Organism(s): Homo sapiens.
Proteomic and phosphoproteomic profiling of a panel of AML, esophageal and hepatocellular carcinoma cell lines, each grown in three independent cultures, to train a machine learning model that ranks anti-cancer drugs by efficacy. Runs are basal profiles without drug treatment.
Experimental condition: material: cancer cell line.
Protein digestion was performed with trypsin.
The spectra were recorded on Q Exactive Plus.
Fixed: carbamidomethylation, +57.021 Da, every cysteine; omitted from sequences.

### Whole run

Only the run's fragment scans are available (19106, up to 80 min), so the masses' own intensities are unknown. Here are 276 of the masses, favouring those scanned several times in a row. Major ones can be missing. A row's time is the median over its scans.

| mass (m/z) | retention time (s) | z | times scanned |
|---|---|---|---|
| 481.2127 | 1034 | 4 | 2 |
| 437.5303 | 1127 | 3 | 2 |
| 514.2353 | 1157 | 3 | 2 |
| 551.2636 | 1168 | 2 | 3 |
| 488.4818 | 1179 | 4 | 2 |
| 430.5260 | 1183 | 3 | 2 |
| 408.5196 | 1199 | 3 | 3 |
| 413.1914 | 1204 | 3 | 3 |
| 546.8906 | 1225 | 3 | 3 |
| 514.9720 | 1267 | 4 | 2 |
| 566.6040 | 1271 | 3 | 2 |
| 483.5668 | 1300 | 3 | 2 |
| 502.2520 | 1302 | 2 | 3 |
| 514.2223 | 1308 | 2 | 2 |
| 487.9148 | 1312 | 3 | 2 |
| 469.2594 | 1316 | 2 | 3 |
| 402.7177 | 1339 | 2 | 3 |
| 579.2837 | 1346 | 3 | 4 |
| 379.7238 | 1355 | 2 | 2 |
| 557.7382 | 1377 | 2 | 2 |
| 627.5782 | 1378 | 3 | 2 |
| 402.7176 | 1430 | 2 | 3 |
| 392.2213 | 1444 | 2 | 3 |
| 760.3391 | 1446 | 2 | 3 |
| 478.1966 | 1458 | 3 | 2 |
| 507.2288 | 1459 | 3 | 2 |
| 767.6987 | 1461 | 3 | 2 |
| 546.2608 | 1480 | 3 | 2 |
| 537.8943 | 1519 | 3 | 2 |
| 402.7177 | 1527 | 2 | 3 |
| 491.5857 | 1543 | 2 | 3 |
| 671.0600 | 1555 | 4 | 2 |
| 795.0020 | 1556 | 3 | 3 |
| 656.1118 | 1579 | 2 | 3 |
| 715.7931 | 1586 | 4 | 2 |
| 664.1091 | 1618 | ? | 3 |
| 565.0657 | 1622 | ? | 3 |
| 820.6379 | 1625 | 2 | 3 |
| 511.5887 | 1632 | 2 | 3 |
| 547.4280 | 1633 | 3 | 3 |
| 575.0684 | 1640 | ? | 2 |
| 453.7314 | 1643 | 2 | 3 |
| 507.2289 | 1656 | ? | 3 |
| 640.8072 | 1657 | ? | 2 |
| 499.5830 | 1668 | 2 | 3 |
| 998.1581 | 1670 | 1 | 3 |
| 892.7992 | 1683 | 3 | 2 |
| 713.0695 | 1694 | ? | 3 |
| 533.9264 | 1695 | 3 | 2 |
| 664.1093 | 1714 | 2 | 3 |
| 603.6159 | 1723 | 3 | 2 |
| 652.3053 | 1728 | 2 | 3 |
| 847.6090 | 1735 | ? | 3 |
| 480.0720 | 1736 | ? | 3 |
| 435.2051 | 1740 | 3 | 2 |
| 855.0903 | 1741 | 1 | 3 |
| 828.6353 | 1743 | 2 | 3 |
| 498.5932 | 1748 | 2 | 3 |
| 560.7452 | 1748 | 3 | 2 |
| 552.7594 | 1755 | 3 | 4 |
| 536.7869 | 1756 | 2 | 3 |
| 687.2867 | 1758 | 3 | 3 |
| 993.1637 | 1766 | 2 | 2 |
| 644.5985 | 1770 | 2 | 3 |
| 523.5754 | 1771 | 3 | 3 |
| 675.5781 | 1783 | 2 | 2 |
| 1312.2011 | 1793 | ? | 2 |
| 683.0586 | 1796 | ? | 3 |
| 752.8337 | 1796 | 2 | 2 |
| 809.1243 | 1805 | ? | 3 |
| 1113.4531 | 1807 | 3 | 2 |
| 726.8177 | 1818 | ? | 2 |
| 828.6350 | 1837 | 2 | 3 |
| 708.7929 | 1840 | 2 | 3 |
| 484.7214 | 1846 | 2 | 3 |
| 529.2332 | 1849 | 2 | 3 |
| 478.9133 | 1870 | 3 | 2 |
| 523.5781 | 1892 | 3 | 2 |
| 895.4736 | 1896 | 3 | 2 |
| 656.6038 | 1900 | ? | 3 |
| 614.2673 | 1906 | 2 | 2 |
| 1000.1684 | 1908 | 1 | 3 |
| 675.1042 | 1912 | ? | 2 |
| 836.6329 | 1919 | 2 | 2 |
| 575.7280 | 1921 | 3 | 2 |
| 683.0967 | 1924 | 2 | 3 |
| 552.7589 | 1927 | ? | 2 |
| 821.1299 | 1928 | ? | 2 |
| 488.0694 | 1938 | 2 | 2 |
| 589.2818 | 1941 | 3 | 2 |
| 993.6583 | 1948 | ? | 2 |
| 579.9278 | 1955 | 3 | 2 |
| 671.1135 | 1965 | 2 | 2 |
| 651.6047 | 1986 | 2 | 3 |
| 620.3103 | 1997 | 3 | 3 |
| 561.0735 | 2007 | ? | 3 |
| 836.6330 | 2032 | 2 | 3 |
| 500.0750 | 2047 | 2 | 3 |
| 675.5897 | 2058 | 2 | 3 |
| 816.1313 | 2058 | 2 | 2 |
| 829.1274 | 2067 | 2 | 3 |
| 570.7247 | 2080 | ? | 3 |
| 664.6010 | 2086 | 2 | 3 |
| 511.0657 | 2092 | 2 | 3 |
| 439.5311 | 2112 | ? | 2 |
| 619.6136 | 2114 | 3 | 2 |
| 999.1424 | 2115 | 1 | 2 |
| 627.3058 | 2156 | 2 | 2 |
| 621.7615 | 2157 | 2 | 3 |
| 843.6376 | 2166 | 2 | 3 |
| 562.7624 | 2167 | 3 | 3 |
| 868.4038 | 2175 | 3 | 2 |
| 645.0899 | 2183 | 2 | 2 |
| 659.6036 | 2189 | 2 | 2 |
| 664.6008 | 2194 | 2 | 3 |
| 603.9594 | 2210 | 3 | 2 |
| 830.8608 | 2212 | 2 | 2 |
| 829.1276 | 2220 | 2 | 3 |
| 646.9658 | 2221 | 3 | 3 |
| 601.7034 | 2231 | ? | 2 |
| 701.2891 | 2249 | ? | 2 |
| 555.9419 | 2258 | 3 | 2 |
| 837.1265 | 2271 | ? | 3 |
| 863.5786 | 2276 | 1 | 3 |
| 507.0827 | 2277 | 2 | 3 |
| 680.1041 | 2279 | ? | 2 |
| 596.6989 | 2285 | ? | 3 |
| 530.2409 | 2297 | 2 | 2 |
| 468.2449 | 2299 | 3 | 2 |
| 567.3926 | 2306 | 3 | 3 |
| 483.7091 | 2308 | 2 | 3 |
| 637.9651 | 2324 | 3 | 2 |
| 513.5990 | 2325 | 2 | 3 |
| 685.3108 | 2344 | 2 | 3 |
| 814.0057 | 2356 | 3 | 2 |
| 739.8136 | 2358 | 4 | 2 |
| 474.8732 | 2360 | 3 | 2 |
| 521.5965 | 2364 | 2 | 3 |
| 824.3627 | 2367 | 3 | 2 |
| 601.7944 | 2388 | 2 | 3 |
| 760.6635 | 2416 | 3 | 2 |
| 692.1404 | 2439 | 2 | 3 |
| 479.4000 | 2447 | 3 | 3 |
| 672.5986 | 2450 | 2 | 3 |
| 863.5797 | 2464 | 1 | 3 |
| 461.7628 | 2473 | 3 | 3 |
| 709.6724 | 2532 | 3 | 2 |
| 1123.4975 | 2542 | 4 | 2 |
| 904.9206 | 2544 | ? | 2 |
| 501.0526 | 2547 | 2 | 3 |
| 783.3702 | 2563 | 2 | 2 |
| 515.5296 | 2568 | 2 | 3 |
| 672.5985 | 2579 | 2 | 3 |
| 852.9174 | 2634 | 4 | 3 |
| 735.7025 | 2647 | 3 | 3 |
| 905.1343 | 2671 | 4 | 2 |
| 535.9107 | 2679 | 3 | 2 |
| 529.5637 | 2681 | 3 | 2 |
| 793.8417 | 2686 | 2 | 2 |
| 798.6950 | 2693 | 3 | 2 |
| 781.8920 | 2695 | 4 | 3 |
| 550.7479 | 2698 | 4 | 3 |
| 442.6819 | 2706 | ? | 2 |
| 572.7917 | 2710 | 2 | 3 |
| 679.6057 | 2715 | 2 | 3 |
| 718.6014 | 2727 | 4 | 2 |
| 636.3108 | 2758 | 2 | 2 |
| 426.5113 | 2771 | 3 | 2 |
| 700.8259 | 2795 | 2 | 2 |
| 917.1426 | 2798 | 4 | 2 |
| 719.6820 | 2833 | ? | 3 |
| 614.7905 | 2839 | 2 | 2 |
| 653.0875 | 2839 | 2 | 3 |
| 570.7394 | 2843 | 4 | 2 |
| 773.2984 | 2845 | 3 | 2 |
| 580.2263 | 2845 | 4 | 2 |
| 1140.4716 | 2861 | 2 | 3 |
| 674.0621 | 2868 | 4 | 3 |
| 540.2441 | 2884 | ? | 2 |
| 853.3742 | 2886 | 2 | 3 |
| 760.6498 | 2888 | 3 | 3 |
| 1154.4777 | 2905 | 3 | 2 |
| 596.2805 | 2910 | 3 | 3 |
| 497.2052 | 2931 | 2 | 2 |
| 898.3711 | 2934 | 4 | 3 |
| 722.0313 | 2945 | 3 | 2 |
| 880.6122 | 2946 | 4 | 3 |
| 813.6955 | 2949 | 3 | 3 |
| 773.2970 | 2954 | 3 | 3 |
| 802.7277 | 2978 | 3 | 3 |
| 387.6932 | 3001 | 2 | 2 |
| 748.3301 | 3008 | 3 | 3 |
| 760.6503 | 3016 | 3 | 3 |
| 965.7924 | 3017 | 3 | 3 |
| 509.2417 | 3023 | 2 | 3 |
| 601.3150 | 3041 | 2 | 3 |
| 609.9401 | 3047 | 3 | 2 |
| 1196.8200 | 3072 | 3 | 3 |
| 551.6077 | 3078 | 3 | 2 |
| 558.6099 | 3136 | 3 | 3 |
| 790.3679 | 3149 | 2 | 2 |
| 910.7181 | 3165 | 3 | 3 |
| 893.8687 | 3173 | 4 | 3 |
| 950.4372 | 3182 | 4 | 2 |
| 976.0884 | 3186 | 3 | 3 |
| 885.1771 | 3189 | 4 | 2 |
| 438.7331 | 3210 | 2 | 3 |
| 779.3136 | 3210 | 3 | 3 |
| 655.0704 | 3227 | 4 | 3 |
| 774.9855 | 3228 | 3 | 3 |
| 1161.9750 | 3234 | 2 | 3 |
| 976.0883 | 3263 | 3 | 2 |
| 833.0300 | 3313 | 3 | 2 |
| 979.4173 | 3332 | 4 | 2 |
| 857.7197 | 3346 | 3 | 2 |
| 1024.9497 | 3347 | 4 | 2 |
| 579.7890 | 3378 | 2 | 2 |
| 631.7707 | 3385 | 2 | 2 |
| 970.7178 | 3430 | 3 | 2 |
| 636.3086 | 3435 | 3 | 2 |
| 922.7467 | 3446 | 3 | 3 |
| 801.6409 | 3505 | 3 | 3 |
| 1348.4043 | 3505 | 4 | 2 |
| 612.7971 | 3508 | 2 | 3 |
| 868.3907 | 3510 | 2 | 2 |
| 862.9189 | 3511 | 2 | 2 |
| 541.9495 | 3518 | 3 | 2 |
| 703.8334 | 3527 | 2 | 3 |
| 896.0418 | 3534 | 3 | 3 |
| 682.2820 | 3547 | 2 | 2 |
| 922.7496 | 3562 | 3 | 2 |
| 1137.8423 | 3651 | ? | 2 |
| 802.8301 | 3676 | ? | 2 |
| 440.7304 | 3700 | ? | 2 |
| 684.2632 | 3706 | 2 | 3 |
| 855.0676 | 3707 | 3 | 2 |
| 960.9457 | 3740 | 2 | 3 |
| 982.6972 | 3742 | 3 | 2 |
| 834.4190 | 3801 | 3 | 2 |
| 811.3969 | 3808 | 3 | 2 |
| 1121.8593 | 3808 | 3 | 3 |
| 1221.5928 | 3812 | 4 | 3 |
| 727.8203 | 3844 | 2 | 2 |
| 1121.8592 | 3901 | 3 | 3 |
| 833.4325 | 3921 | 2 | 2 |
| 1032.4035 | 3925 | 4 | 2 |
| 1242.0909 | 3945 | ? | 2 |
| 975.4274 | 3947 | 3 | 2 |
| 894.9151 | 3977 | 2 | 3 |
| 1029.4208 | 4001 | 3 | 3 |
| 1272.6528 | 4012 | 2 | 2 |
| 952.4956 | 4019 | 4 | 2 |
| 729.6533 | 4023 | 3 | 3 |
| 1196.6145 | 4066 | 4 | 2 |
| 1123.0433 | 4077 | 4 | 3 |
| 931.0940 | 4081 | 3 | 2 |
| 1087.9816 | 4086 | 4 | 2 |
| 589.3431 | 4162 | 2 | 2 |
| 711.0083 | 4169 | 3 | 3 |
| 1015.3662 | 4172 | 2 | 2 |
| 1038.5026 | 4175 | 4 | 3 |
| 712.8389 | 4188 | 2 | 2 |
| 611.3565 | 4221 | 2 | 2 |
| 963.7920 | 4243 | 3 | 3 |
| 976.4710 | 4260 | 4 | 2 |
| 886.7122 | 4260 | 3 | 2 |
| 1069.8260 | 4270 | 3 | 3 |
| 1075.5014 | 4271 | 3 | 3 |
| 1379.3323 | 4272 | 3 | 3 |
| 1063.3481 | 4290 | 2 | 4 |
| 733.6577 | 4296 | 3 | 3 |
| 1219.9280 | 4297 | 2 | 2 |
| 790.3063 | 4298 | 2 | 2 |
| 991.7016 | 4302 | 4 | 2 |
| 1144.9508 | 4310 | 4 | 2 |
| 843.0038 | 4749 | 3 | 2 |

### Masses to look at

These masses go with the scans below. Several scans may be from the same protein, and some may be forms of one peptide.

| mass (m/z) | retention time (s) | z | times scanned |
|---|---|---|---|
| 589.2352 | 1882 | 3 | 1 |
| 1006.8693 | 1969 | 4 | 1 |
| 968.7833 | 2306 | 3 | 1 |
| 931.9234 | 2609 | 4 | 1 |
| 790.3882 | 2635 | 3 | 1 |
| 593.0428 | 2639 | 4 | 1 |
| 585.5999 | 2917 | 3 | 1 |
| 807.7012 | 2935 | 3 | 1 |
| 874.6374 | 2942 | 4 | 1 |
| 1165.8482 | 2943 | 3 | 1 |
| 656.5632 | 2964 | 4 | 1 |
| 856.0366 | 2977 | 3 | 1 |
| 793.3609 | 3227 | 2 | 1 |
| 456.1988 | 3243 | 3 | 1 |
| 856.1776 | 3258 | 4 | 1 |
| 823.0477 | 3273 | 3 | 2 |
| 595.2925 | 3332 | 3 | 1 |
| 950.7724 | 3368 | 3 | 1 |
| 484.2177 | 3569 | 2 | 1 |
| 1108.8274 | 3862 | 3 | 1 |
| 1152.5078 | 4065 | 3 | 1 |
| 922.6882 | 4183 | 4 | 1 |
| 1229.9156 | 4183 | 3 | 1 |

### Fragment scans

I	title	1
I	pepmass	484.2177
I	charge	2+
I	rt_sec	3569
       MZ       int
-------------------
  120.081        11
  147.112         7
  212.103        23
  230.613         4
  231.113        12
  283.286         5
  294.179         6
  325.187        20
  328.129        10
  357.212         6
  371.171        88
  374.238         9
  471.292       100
Assigned peaks:
mz,ion
147.11,y1
374.24,y3
471.29,y4
357.21,y3-NH3
328.13,b3-H3PO4
231.11,a2
212.10,internal PN
325.19,internal PNL
120.08,Imm-F
Leading candidate: (pyro)-QFS(ph)APNLK, 99%
Protein: Isoform 3 of Kinesin-like protein KIF1B (KIF1B, O60333-3)

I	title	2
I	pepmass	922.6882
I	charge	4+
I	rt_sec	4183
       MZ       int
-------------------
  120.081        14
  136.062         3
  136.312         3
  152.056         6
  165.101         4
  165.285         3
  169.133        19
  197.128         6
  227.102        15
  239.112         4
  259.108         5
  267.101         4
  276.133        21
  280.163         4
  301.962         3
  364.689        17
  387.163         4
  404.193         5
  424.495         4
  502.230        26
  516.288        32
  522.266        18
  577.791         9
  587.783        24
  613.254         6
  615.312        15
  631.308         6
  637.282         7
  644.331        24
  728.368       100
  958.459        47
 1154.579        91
Assigned peaks:
mz,ion
516.29,y4
728.37,y6
364.69,y6^2
958.46,y8
1154.58,y10
577.79,y10^2
280.16,b3-H2O
522.27,b10-H3PO4^2
587.78,b11-H3PO4^2
644.33,b12-H3PO4^2
169.13,internal PV-CO
197.13,internal PV
227.10,internal PE
239.11,internal HT
276.13,internal FQ
404.19,internal FQQ
502.23,internal QPEF
615.31,internal PEFQL
120.08,Imm-F
Leading candidate: SLPVHTS(ph)PQNMLMFQQPEFQLPVTEPDINNR, 55%; else S(ph)LPVHTSPQNMLMFQQPEFQLPVTEPDINNR, 25%; else SLPVHT(ph)SPQNMLMFQQPEFQLPVTEPDINNR, 10%
The site of the modification is ambiguous.
Protein: Protein Smaug homolog 1 (SAMD4A, Q9UPU9)

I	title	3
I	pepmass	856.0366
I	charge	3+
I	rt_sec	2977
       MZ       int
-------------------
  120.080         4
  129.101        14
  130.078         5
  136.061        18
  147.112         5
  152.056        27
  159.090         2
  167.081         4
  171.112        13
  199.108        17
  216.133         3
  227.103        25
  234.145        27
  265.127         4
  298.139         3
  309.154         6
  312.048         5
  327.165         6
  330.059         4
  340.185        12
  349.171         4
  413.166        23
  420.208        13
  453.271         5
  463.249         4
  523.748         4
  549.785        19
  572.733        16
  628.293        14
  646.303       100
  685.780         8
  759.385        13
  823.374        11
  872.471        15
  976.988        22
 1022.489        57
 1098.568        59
Assigned peaks:
mz,ion
147.11,y1
234.15,y2
349.17,y3
420.21,y4
646.30,y6
759.39,y7
872.47,y8
1098.57,y10
549.79,y10^2
199.11,b2
327.17,b3
129.10,y1-H2O
216.13,y2-H2O
628.29,y6-H2O
309.15,b3-H2O
572.73,b10-H3PO4^2
685.78,b12-H3PO4^2
171.11,a2
823.37,parent-H3PO4^3
227.10,internal PE
298.14,internal PEA
340.19,internal PEL
413.17,internal PEAD
453.27,internal PELL
Leading candidate: TPQPCS(ph)RPAS(ph)PEPELLPEADSK, 98%
Protein: Kinesin-like protein KIF1A (KIF1A, Q12756)

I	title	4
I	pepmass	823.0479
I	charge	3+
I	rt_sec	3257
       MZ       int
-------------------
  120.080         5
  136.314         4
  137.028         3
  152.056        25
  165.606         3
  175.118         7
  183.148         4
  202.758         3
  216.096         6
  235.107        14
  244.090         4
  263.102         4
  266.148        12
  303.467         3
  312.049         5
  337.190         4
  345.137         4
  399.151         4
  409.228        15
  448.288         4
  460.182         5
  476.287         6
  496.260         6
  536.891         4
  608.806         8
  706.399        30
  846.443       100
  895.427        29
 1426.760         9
Assigned peaks:
mz,ion
175.12,y1
409.23,y3
496.26,y4
706.40,y6
895.43,y17^2
263.10,b2
846.44,y8-H2O
608.81,y12-H3PO4^2
460.18,b4-H2O
235.11,a2
216.10,internal TN
244.09,internal NE
266.15,internal APP
345.14,internal TNE
476.29,internal PPAPL
120.08,Imm-F
Leading candidate: DFTNEAPPAPLPDAS(ph)ASPLSPHR, 80%; else DFTNEAPPAPLPDASAS(ph)PLSPHR, 5%
The site of the modification is ambiguous.
Protein: Myosin phosphatase Rho-interacting protein (MPRIP, Q6WCQ1)

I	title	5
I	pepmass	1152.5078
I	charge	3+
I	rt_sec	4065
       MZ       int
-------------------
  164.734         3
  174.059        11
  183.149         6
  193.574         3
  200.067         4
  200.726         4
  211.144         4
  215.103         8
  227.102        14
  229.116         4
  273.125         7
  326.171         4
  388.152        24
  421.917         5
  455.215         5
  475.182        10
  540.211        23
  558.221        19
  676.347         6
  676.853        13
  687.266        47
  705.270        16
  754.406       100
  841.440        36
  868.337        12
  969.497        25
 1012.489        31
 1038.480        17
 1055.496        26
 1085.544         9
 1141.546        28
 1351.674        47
Assigned peaks:
mz,ion
754.41,y7
841.44,y8
969.50,y10
1141.55,y12
1351.67,y14
676.35,y14^2
174.06,b1
273.13,b2
388.15,b3
475.18,b4
705.27,b6
868.34,b7
558.22,b5-H2O
687.27,b6-H2O
183.15,internal PL-CO
211.14,internal PL
215.10,internal VD
227.10,internal PE
229.12,internal EV
326.17,internal PEV
455.22,internal PEVE
Leading candidate: (ac)-MVDSTEYEVASQPEVETS(ph)PLGDGASPGPEQVK, 60%; else (ac)-MVDSTEYEVAS(ph)QPEVETSPLGDGASPGPEQVK, 25%; else (ac)-MVDSTEYEVASQPEVET(ph)SPLGDGASPGPEQVK, 5%
The site of the modification is ambiguous.
Protein: Y+L amino acid transporter 1 (SLC7A7, Q9UM01)

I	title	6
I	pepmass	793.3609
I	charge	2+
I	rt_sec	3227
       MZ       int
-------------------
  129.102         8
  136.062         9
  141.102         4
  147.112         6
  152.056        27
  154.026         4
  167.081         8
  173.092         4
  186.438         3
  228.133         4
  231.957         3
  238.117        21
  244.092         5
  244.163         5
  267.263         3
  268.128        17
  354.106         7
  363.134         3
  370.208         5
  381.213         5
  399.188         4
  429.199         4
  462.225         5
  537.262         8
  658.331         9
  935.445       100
Assigned peaks:
mz,ion
147.11,y1
537.26,y4
935.45,y8
173.09,b2
354.11,b3
129.10,y1-H2O
658.33,y12-H3PO4^2
244.09,internal NE
399.19,internal PSVD
Leading candidate: ATT(ph)PSLPSVDNEFK, 85%
Protein: Actin remodeling regulator NHS (NHS, Q6T4R5)

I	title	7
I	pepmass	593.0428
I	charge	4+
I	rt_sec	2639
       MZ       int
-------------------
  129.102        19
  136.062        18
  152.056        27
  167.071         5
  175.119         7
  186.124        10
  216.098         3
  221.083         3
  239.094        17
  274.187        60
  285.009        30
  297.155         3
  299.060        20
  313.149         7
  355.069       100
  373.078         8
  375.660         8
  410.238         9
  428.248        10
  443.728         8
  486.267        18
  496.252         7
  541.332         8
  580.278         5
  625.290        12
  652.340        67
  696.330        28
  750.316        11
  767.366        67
Assigned peaks:
mz,ion
175.12,y1
274.19,y2
486.27,y4
750.32,y6
375.66,y6^2
496.25,b5
625.29,b6
313.15,b6^2
696.33,b7
767.37,b8
652.34,y6-H3PO4
580.28,y10-H2O^2
186.12,internal GK
216.10,internal SQ
428.25,internal LEGK
Leading candidate: SSALHEAAPSQLEGKLPS(ph)PDVR, 90%
Protein: Uncharacterized protein C1orf198 (C1orf198, Q9H425)

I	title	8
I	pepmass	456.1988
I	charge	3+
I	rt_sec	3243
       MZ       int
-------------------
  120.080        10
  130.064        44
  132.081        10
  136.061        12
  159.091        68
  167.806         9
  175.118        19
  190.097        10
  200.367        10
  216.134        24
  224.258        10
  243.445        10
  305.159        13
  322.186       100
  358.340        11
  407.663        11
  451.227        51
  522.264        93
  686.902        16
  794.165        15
Assigned peaks:
mz,ion
175.12,y1
322.19,y2
451.23,y3
522.26,y4
216.13,b2
305.16,y2-NH3
120.08,Imm-F
159.09,Imm-W
Leading candidate: SKT(ph)FDWAEFR, 85%; else S(ph)KTFDWAEFR, 10%
The site of the modification is ambiguous.
Protein: Myosin phosphatase Rho-interacting protein (MPRIP, Q6WCQ1)

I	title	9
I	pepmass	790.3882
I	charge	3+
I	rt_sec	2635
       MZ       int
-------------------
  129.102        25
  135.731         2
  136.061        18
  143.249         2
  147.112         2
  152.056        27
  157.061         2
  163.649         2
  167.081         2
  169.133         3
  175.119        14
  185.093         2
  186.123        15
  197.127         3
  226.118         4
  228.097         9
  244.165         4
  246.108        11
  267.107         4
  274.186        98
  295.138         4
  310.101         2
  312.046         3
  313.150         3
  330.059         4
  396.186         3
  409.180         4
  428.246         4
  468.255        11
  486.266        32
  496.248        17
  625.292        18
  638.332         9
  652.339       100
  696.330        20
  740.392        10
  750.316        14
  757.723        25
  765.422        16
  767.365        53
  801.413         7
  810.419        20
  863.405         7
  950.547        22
Same neutral mass as scan 7, at another charge and at about the same time. Recurring here: that scan's b6, b6^2, b7, b8, y1, y2, y4 and y6.
Assigned peaks:
mz,ion
175.12,y1
274.19,y2
486.27,y4
750.32,y6
863.41,y7
246.11,b3
496.25,b5
625.29,b6
313.15,b6^2
696.33,b7
767.37,b8
810.42,b16^2
468.26,y4-H2O
652.34,y6-H3PO4
765.42,y7-H3PO4
950.55,y9-H3PO4
157.06,b2-H2O
228.10,b3-H2O
801.41,b16-H2O^2
757.72,parent-H3PO4^3
167.08,internal PS-H2O
185.09,internal PS
186.12,internal GK
267.11,internal HE
409.18,internal HEAA
428.25,internal LEGK
Leading candidate: SSALHEAAPSQLEGKLPS(ph)PDVR, 99%
Protein: Uncharacterized protein C1orf198 (C1orf198, Q9H425)

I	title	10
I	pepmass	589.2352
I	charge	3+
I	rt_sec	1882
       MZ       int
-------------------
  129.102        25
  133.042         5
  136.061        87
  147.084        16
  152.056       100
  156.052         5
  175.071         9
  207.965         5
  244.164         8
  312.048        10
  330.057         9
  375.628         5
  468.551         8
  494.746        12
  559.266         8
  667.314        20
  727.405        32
Assigned peaks:
mz,ion
727.41,y6
494.75,y8^2
559.27,y9^2
175.07,b2
129.10,y1-H2O
667.31,y11-H3PO4^2
133.04,Imm-C(cam)
Leading candidate: SSCS(ph)FETCPRPTEK, 85%
Protein: Myosin phosphatase Rho-interacting protein (MPRIP, Q6WCQ1)

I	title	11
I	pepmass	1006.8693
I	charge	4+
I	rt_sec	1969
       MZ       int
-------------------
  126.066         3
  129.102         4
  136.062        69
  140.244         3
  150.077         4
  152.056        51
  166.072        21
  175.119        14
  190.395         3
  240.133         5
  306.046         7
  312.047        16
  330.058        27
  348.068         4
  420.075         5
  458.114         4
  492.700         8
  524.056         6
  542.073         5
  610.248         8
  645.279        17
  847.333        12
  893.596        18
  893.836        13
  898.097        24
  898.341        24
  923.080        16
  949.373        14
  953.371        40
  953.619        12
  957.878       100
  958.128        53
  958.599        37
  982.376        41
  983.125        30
Assigned peaks:
mz,ion
175.12,y1
645.28,y5
847.33,y7
492.70,y8^2
240.13,b2
898.34,b8
982.38,parent-H3PO4^4
Leading candidate: (pyro)-QKPESDDDS(ph)DRENKGEDTEMQNDS(ph)FHSDSHMDR, 25%; else (pyro)-QKPESDDDSDRENKGEDT(ph)EMQNDS(ph)FHSDSHMDR, 15%; else (pyro)-QKPESDDDS(ph)DRENKGEDT(ph)EMQNDSFHSDSHMDR, 15%
The site of the modification is ambiguous.
Protein: Protein IWS1 homolog (IWS1, Q96ST2), if the peptide is right

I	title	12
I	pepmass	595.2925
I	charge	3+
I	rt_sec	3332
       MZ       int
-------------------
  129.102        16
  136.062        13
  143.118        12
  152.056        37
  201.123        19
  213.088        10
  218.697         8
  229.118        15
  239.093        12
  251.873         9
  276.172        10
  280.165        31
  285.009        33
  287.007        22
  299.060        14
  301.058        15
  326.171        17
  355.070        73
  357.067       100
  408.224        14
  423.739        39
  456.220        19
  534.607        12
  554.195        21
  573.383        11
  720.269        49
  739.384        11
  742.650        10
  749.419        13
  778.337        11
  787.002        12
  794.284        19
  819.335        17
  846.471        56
Assigned peaks:
mz,ion
408.22,y3
749.42,y6
846.47,y7
423.74,y7^2
554.20,b4
129.10,y1-H2O
276.17,y2-H2O
456.22,b4-H3PO4
720.27,b6-H2O
819.34,b7-H2O
326.17,internal PDL
Leading candidate: RS(ph)TEPSVTPDLLNFK, 60%; else RST(ph)EPSVTPDLLNFK, 30%
The site of the modification is ambiguous.
Protein: Myosin phosphatase Rho-interacting protein (MPRIP, Q6WCQ1)

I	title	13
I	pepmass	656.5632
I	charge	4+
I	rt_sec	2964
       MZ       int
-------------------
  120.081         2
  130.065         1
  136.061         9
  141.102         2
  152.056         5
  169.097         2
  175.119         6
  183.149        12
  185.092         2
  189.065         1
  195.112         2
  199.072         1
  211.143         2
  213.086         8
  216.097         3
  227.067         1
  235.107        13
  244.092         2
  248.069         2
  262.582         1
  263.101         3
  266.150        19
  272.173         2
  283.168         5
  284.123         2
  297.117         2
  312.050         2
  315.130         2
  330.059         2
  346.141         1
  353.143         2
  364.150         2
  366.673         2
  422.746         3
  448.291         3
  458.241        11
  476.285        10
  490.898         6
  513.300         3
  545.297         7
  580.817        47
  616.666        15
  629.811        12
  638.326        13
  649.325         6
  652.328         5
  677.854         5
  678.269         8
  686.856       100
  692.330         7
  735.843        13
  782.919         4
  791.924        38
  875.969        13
Assigned peaks:
mz,ion
175.12,y1
283.17,y4^2
629.81,y11^2
735.84,y13^2
490.90,y13^3
649.33,y18^3
263.10,b2
364.15,b3
678.27,b6
422.75,y7-H3PO4^2
545.30,y10-H3PO4^2
580.82,y11-H3PO4^2
638.33,y12-H3PO4^2
686.86,y13-H3PO4^2
791.92,y15-H3PO4^2
875.97,y17-H3PO4^2
346.14,b3-H2O
235.11,a2
141.10,internal AP-CO
169.10,internal AP
183.15,internal PL-CO
185.09,internal SP
195.11,internal PP
211.14,internal PL
213.09,internal PD
216.10,internal TN
244.09,internal NE
266.15,internal APP
284.12,internal PDA
297.12,internal NEA-H2O
315.13,internal NEA
476.29,internal PPAPL
120.08,Imm-F
Leading candidate: DFTNEAPPAPLPDASASPLS(ph)PHRR, 80%; else DFTNEAPPAPLPDASAS(ph)PLSPHRR, 10%
The site of the modification is ambiguous.
Protein: Myosin phosphatase Rho-interacting protein (MPRIP, Q6WCQ1)

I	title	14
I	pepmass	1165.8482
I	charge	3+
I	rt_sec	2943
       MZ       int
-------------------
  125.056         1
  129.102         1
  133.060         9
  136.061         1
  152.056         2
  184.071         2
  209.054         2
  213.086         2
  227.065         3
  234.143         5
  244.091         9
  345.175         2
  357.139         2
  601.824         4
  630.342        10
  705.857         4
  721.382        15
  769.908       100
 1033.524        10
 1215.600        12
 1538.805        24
Assigned peaks:
mz,ion
234.14,y2
630.34,y6
601.82,y11^2
721.38,y14^2
1538.81,y15
769.91,y15^2
1033.52,y20^2
244.09,b2
129.10,y1-H2O
345.18,y3-H2O
227.07,b2-NH3
213.09,internal PD
357.14,internal PDGS
Leading candidate: DQPDGSSLS(ph)PAQS(ph)PSQSQPPAASSLREPGLESK, 25%; else DQPDGS(ph)SLSPAQS(ph)PSQSQPPAASSLREPGLESK, 5%; else DQPDGSS(ph)LSPAQS(ph)PSQSQPPAASSLREPGLESK, 5%; else DQPDGS(ph)SLS(ph)PAQSPSQSQPPAASSLREPGLESK, 5%
The site of the modification is ambiguous.
Protein: Myosin phosphatase Rho-interacting protein (MPRIP, Q6WCQ1), if the peptide is right

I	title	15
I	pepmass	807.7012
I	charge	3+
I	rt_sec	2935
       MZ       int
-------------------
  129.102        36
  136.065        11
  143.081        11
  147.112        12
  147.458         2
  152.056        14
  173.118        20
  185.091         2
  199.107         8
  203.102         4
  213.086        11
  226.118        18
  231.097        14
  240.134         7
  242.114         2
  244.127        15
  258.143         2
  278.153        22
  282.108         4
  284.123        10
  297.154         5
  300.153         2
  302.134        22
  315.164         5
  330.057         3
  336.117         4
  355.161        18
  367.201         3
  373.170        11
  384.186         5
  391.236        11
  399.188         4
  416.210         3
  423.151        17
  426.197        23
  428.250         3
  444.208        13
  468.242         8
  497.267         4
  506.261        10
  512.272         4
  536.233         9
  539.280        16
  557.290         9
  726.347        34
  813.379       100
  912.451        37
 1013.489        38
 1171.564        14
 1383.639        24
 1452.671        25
Assigned peaks:
mz,ion
147.11,y1
278.15,y2
391.24,y3
506.26,y4
726.35,y6
813.38,y7
912.45,y8
1013.49,y9
1171.56,y11
1383.64,y13
143.08,b2
244.13,b3
373.17,b4
444.21,b5
557.29,b6
129.10,y1-H2O
1452.67,y14-H3PO4
226.12,b3-H2O
355.16,b4-H2O
426.20,b5-H2O
539.28,b6-H2O
416.21,a5
185.09,internal PD-CO
203.10,internal TE-CO
213.09,internal PD
231.10,internal TE
240.13,internal EK-H2O
258.14,internal EK
284.12,internal ATE-H2O
297.15,internal GEK-H2O
300.15,internal LGE
302.13,internal ATE
315.16,internal GEK
336.12,internal GYD
423.15,internal SGYD
428.25,internal LGEK
Leading candidate: AATEALGEKS(ph)PDSATVSGYDIMK, 99%
Protein: Myosin phosphatase Rho-interacting protein (MPRIP, Q6WCQ1)

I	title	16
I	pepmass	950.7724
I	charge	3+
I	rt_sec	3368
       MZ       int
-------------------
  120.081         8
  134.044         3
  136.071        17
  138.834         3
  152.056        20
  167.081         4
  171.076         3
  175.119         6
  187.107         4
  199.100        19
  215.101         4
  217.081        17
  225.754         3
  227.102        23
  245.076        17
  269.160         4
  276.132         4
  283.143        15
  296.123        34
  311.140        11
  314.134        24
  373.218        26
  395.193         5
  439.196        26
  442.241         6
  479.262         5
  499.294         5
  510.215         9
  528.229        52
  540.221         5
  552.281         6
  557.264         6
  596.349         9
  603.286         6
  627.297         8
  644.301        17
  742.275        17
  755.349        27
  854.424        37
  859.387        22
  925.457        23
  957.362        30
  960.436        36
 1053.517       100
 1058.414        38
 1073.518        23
Assigned peaks:
mz,ion
175.12,y1
373.22,y3
540.22,y4
742.28,y6
957.36,y8
1058.41,y9
755.35,b8
854.42,b9
925.46,b10
1053.52,b11
442.24,y4-H3PO4
557.26,y5-H3PO4
644.30,y6-H3PO4
859.39,y8-H3PO4
960.44,y9-H3PO4
1073.52,y10-H3PO4
479.26,b6-H2O
187.11,internal SV
215.10,internal VD
217.08,internal ES
227.10,internal PE
296.12,internal PES-H2O
314.13,internal PES
528.23,internal PESVD
627.30,internal PESVDV
Leading candidate: APSAGLEEVAQPESVDVITSQSDS(ph)PTR, 90%
Protein: Actin remodeling regulator NHS (NHS, Q6T4R5)

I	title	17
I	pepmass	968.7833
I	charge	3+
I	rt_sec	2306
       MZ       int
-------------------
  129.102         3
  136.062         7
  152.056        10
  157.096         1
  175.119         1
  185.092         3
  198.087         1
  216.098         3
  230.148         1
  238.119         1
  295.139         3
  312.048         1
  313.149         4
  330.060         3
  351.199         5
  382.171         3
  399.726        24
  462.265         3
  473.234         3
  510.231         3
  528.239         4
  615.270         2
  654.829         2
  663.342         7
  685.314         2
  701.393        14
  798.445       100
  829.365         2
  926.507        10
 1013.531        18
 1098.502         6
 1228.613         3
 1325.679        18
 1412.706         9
Assigned peaks:
mz,ion
175.12,y1
462.27,y4
701.39,y7
351.20,y7^2
798.45,y8
399.73,y8^2
926.51,y9
1013.53,y10
1228.61,y12
1325.68,y13
663.34,y13^2
1412.71,y14
230.15,b2
473.23,b4
685.31,b6
829.37,b8
654.83,y13-NH3^2
1098.50,b11-H3PO4
157.10,internal SP-CO
185.09,internal SP
198.09,internal QS-H2O
216.10,internal QS
295.14,internal QSP-H2O
313.15,internal QSP
528.24,internal PSQSQ
Leading candidate: TKDQPDGSSLS(ph)PAQSPSQSQPPAASSLR, 75%; else TKDQPDGSS(ph)LSPAQSPSQSQPPAASSLR, 20%
The site of the modification is ambiguous.
Protein: Myosin phosphatase Rho-interacting protein (MPRIP, Q6WCQ1)

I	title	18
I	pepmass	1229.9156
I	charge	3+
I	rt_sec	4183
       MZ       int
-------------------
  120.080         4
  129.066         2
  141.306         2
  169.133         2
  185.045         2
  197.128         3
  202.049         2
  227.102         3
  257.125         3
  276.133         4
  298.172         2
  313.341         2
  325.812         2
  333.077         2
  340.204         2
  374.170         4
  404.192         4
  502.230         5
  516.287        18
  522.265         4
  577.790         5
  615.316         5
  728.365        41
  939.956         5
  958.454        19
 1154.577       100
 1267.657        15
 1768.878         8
Assigned peaks:
mz,ion
516.29,y4
728.37,y6
958.45,y8
1154.58,y10
577.79,y10^2
1267.66,y11
1768.88,y15
298.17,b3
522.27,b10-H3PO4^2
169.13,internal PV-CO
197.13,internal PV
227.10,internal PE
257.13,internal QQ
276.13,internal FQ
374.17,internal PEF
404.19,internal FQQ
502.23,internal QPEF
120.08,Imm-F
Leading candidate: SLPVHTS(ph)PQNMLMFQQPEFQLPVTEPDINNR, 70%; else SLPVHT(ph)SPQNMLMFQQPEFQLPVTEPDINNR, 15%
The site of the modification is ambiguous.
Protein: Protein Smaug homolog 1 (SAMD4A, Q9UPU9)

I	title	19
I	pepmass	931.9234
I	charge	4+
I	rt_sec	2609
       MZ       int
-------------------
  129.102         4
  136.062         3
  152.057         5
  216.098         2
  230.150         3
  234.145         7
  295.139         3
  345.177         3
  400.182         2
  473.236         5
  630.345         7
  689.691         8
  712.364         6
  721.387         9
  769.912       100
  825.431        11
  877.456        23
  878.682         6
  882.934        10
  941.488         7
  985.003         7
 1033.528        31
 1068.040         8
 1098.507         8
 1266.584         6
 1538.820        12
Assigned peaks:
mz,ion
234.15,y2
630.35,y6
721.39,y14^2
1538.82,y15
769.91,y15^2
877.46,y17^2
941.49,y18^2
985.00,y19^2
1033.53,y20^2
230.15,b2
345.18,b3
473.24,b4
129.10,y1-H2O
825.43,y16-NH3^2
1068.04,y21-H3PO4^2
1098.51,b11-H3PO4
216.10,internal SQ
400.18,internal PSQS
Leading candidate: TKDQPDGSSLS(ph)PAQS(ph)PSQSQPPAASSLREPGLESK, 60%; else TKDQPDGSS(ph)LSPAQS(ph)PSQSQPPAASSLREPGLESK, 15%; else TKDQPDGS(ph)SLSPAQS(ph)PSQSQPPAASSLREPGLESK, 15%
The site of the modification is ambiguous.
Protein: Myosin phosphatase Rho-interacting protein (MPRIP, Q6WCQ1)

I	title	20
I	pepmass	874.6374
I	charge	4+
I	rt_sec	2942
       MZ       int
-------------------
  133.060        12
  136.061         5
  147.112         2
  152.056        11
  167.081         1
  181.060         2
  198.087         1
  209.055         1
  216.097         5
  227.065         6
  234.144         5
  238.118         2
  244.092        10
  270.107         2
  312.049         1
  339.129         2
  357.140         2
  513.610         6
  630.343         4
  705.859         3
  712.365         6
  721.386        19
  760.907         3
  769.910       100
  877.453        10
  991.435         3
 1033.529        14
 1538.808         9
Assigned peaks:
mz,ion
147.11,y1
234.14,y2
630.34,y6
721.39,y14^2
1538.81,y15
769.91,y15^2
513.61,y15^3
877.45,y17^2
1033.53,y20^2
244.09,b2
760.91,y15-H2O^2
227.07,b2-NH3
216.10,a2
270.11,internal PDG
357.14,internal PDGS
Leading candidate: DQPDGSSLS(ph)PAQS(ph)PSQSQPPAASSLREPGLESK, 40%; else DQPDGS(ph)SLS(ph)PAQSPSQSQPPAASSLREPGLESK, 10%; else DQPDGSS(ph)LS(ph)PAQSPSQSQPPAASSLREPGLESK, 10%; else DQPDGS(ph)SLSPAQS(ph)PSQSQPPAASSLREPGLESK, 10%
The site of the modification is ambiguous.
Protein: Myosin phosphatase Rho-interacting protein (MPRIP, Q6WCQ1), if the peptide is right

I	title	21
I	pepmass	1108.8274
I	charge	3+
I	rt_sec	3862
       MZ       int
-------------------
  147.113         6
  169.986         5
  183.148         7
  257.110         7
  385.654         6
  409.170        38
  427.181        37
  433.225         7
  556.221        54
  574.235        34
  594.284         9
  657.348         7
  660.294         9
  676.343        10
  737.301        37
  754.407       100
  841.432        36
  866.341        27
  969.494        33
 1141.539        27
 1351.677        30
Assigned peaks:
mz,ion
147.11,y1
657.35,y6
754.41,y7
841.43,y8
969.49,y10
1141.54,y12
1351.68,y14
676.34,y14^2
257.11,b2
574.24,b5
737.30,b6
866.34,b7
427.18,b4-H2O
556.22,b5-H2O
Leading candidate: (ac)-VDSTEYEVASQPEVETS(ph)PLGDGASPGPEQVK, 60%; else (ac)-VDSTEYEVAS(ph)QPEVETSPLGDGASPGPEQVK, 20%; else (ac)-VDSTEYEVASQPEVET(ph)SPLGDGASPGPEQVK, 10%
The site of the modification is ambiguous.
Protein: Y+L amino acid transporter 1 (SLC7A7, Q9UM01)

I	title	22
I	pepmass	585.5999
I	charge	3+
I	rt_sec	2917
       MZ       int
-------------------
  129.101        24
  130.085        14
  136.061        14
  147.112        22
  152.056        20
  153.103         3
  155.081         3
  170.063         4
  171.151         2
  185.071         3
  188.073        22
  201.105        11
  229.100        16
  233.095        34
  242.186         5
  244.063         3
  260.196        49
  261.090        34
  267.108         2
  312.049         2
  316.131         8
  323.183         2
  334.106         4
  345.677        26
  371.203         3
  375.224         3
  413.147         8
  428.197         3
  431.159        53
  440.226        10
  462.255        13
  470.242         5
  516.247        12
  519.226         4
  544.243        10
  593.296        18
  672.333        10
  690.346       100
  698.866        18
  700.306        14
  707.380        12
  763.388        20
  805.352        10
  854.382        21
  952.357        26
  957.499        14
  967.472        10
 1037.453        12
Assigned peaks:
mz,ion
147.11,y1
260.20,y2
375.22,y3
462.26,y4
593.30,y5
690.35,y6
345.68,y6^2
957.50,y9
261.09,b2
952.36,b8
129.10,y1-H2O
130.09,y1-NH3
242.19,y2-H2O
672.33,y6-H2O
698.87,y13-H3PO4^2
763.39,y14-H3PO4^2
700.31,b6-H3PO4
854.38,b8-H3PO4
967.47,b9-H3PO4
233.10,a2
155.08,internal PG
201.11,internal PM-CO
229.10,internal PM
316.13,internal PMS
334.11,internal MSD
371.20,internal VDR
431.16,internal PMSD
544.24,internal PMSDL
Leading candidate: MEVDRS(ph)PGLPMSDLK, 99%
Protein: Myosin phosphatase Rho-interacting protein (MPRIP, Q6WCQ1)

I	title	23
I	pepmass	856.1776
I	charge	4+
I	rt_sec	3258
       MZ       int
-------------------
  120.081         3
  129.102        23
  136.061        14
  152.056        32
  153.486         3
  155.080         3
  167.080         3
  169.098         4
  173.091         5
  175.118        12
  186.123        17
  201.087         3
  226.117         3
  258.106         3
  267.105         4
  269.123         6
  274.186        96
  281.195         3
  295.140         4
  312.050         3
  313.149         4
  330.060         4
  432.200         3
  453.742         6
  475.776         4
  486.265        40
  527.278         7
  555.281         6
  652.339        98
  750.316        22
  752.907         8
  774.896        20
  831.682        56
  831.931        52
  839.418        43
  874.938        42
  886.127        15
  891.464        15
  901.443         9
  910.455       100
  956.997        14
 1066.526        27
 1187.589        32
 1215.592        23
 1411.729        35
Against scan 9, this peptide measures about 1052.54 Da heavier. Shared peaks include that scan's y1, y2, y4 and y6. Shifted by that mass, divided by the ion's charge: scan 9's b6^2 to 839.42 (b15^2 here).
Assigned peaks:
mz,ion
175.12,y1
274.19,y2
486.27,y4
750.32,y6
432.20,y7^2
453.74,b8^2
527.28,b9^2
1411.73,b13
774.90,b14^2
839.42,b15^2
874.94,b16^2
910.46,b17^2
1066.53,b20^2
1187.59,b22^2
891.46,b25^3
555.28,y5-H3PO4
652.34,y6-H3PO4
475.78,y9-H3PO4^2
752.91,y14-H3PO4^2
957.00,y18-H3PO4^2
269.12,b2-NH3
901.44,b17-H2O^2
831.68,parent-H3PO4^4
169.10,internal AP
173.09,internal EA-CO
186.12,internal GK
201.09,internal EA
226.12,internal PQ
267.11,internal HE
295.14,internal PSQ-H2O
313.15,internal PSQ
120.08,Imm-F
831.93,parent-H3PO4^4 M+1
Leading candidate: ERPQPVQAFSSALHEAAPSQLEGKLPS(ph)PDVR, 99%
Protein: Uncharacterized protein C1orf198 (C1orf198, Q9H425)

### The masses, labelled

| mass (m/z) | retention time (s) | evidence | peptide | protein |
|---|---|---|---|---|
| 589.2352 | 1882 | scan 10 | SSCS(ph)FETCPRPTEK | MPRIP |
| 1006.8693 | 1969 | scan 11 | (pyro)-QKPESDDDS(ph)DRENKGEDTEMQNDS(ph)FHSDSHMDR (only a guess) | IWS1, if the peptide is right |
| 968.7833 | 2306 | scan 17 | TKDQPDGSSLS(ph)PAQSPSQSQPPAASSLR (site uncertain) | MPRIP |
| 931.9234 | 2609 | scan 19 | TKDQPDGSSLS(ph)PAQS(ph)PSQSQPPAASSLREPGLESK (site uncertain) | MPRIP |
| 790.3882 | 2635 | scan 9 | SSALHEAAPSQLEGKLPS(ph)PDVR | C1orf198 |
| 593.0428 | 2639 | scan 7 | SSALHEAAPSQLEGKLPS(ph)PDVR | C1orf198 |
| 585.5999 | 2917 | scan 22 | MEVDRS(ph)PGLPMSDLK | MPRIP |
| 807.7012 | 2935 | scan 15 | AATEALGEKS(ph)PDSATVSGYDIMK | MPRIP |
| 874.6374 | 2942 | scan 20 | DQPDGSSLS(ph)PAQS(ph)PSQSQPPAASSLREPGLESK (only a guess) | MPRIP, if the peptide is right |
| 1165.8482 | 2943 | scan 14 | DQPDGSSLS(ph)PAQS(ph)PSQSQPPAASSLREPGLESK (only a guess) | MPRIP, if the peptide is right |
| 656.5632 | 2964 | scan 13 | DFTNEAPPAPLPDASASPLS(ph)PHRR (site uncertain) | MPRIP |
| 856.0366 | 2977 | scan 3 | TPQPCS(ph)RPAS(ph)PEPELLPEADSK | KIF1A |
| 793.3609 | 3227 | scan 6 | ATT(ph)PSLPSVDNEFK | NHS |
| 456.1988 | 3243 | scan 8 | SKT(ph)FDWAEFR (site uncertain) | MPRIP |
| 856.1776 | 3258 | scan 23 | ERPQPVQAFSSALHEAAPSQLEGKLPS(ph)PDVR | C1orf198 |
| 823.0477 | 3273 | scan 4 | DFTNEAPPAPLPDAS(ph)ASPLSPHR (site uncertain) | MPRIP |
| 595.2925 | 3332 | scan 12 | RS(ph)TEPSVTPDLLNFK (site uncertain) | MPRIP |
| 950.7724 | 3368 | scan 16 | APSAGLEEVAQPESVDVITSQSDS(ph)PTR | NHS |
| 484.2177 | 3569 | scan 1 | (pyro)-QFS(ph)APNLK | KIF1B |
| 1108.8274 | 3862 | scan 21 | (ac)-VDSTEYEVASQPEVETS(ph)PLGDGASPGPEQVK (site uncertain) | SLC7A7 |
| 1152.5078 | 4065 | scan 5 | (ac)-MVDSTEYEVASQPEVETS(ph)PLGDGASPGPEQVK (site uncertain) | SLC7A7 |
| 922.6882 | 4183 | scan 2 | SLPVHTS(ph)PQNMLMFQQPEFQLPVTEPDINNR (site uncertain) | SAMD4A |
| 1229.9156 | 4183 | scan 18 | SLPVHTS(ph)PQNMLMFQQPEFQLPVTEPDINNR (site uncertain) | SAMD4A |

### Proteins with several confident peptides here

- Scans 4, 8, 10, 12, 13, 15, 17, 19 and 22: 9 peptides of Myosin phosphatase Rho-interacting protein (MPRIP, Q6WCQ1). These scans cover residues 210-244, 346-369, 376-390, 501-514, 540-549, 614-628 and 968-990 of its 1025 residues. Scans 14 and 20 may belong here too.
- Scans 5 and 21: 2 peptides of Y+L amino acid transporter 1 (SLC7A7, Q9UM01). These scans cover residues 1-32 of its 511 residues.
- Scans 6 and 16: 2 peptides of Actin remodeling regulator NHS (NHS, Q6T4R5). These scans cover residues 995-1008 and 1306-1332 of its 1651 residues.
- Scans 7, 9 and 23: 2 peptides of Uncharacterized protein C1orf198 (C1orf198, Q9H425). These scans cover residues 263-293 of its 327 residues.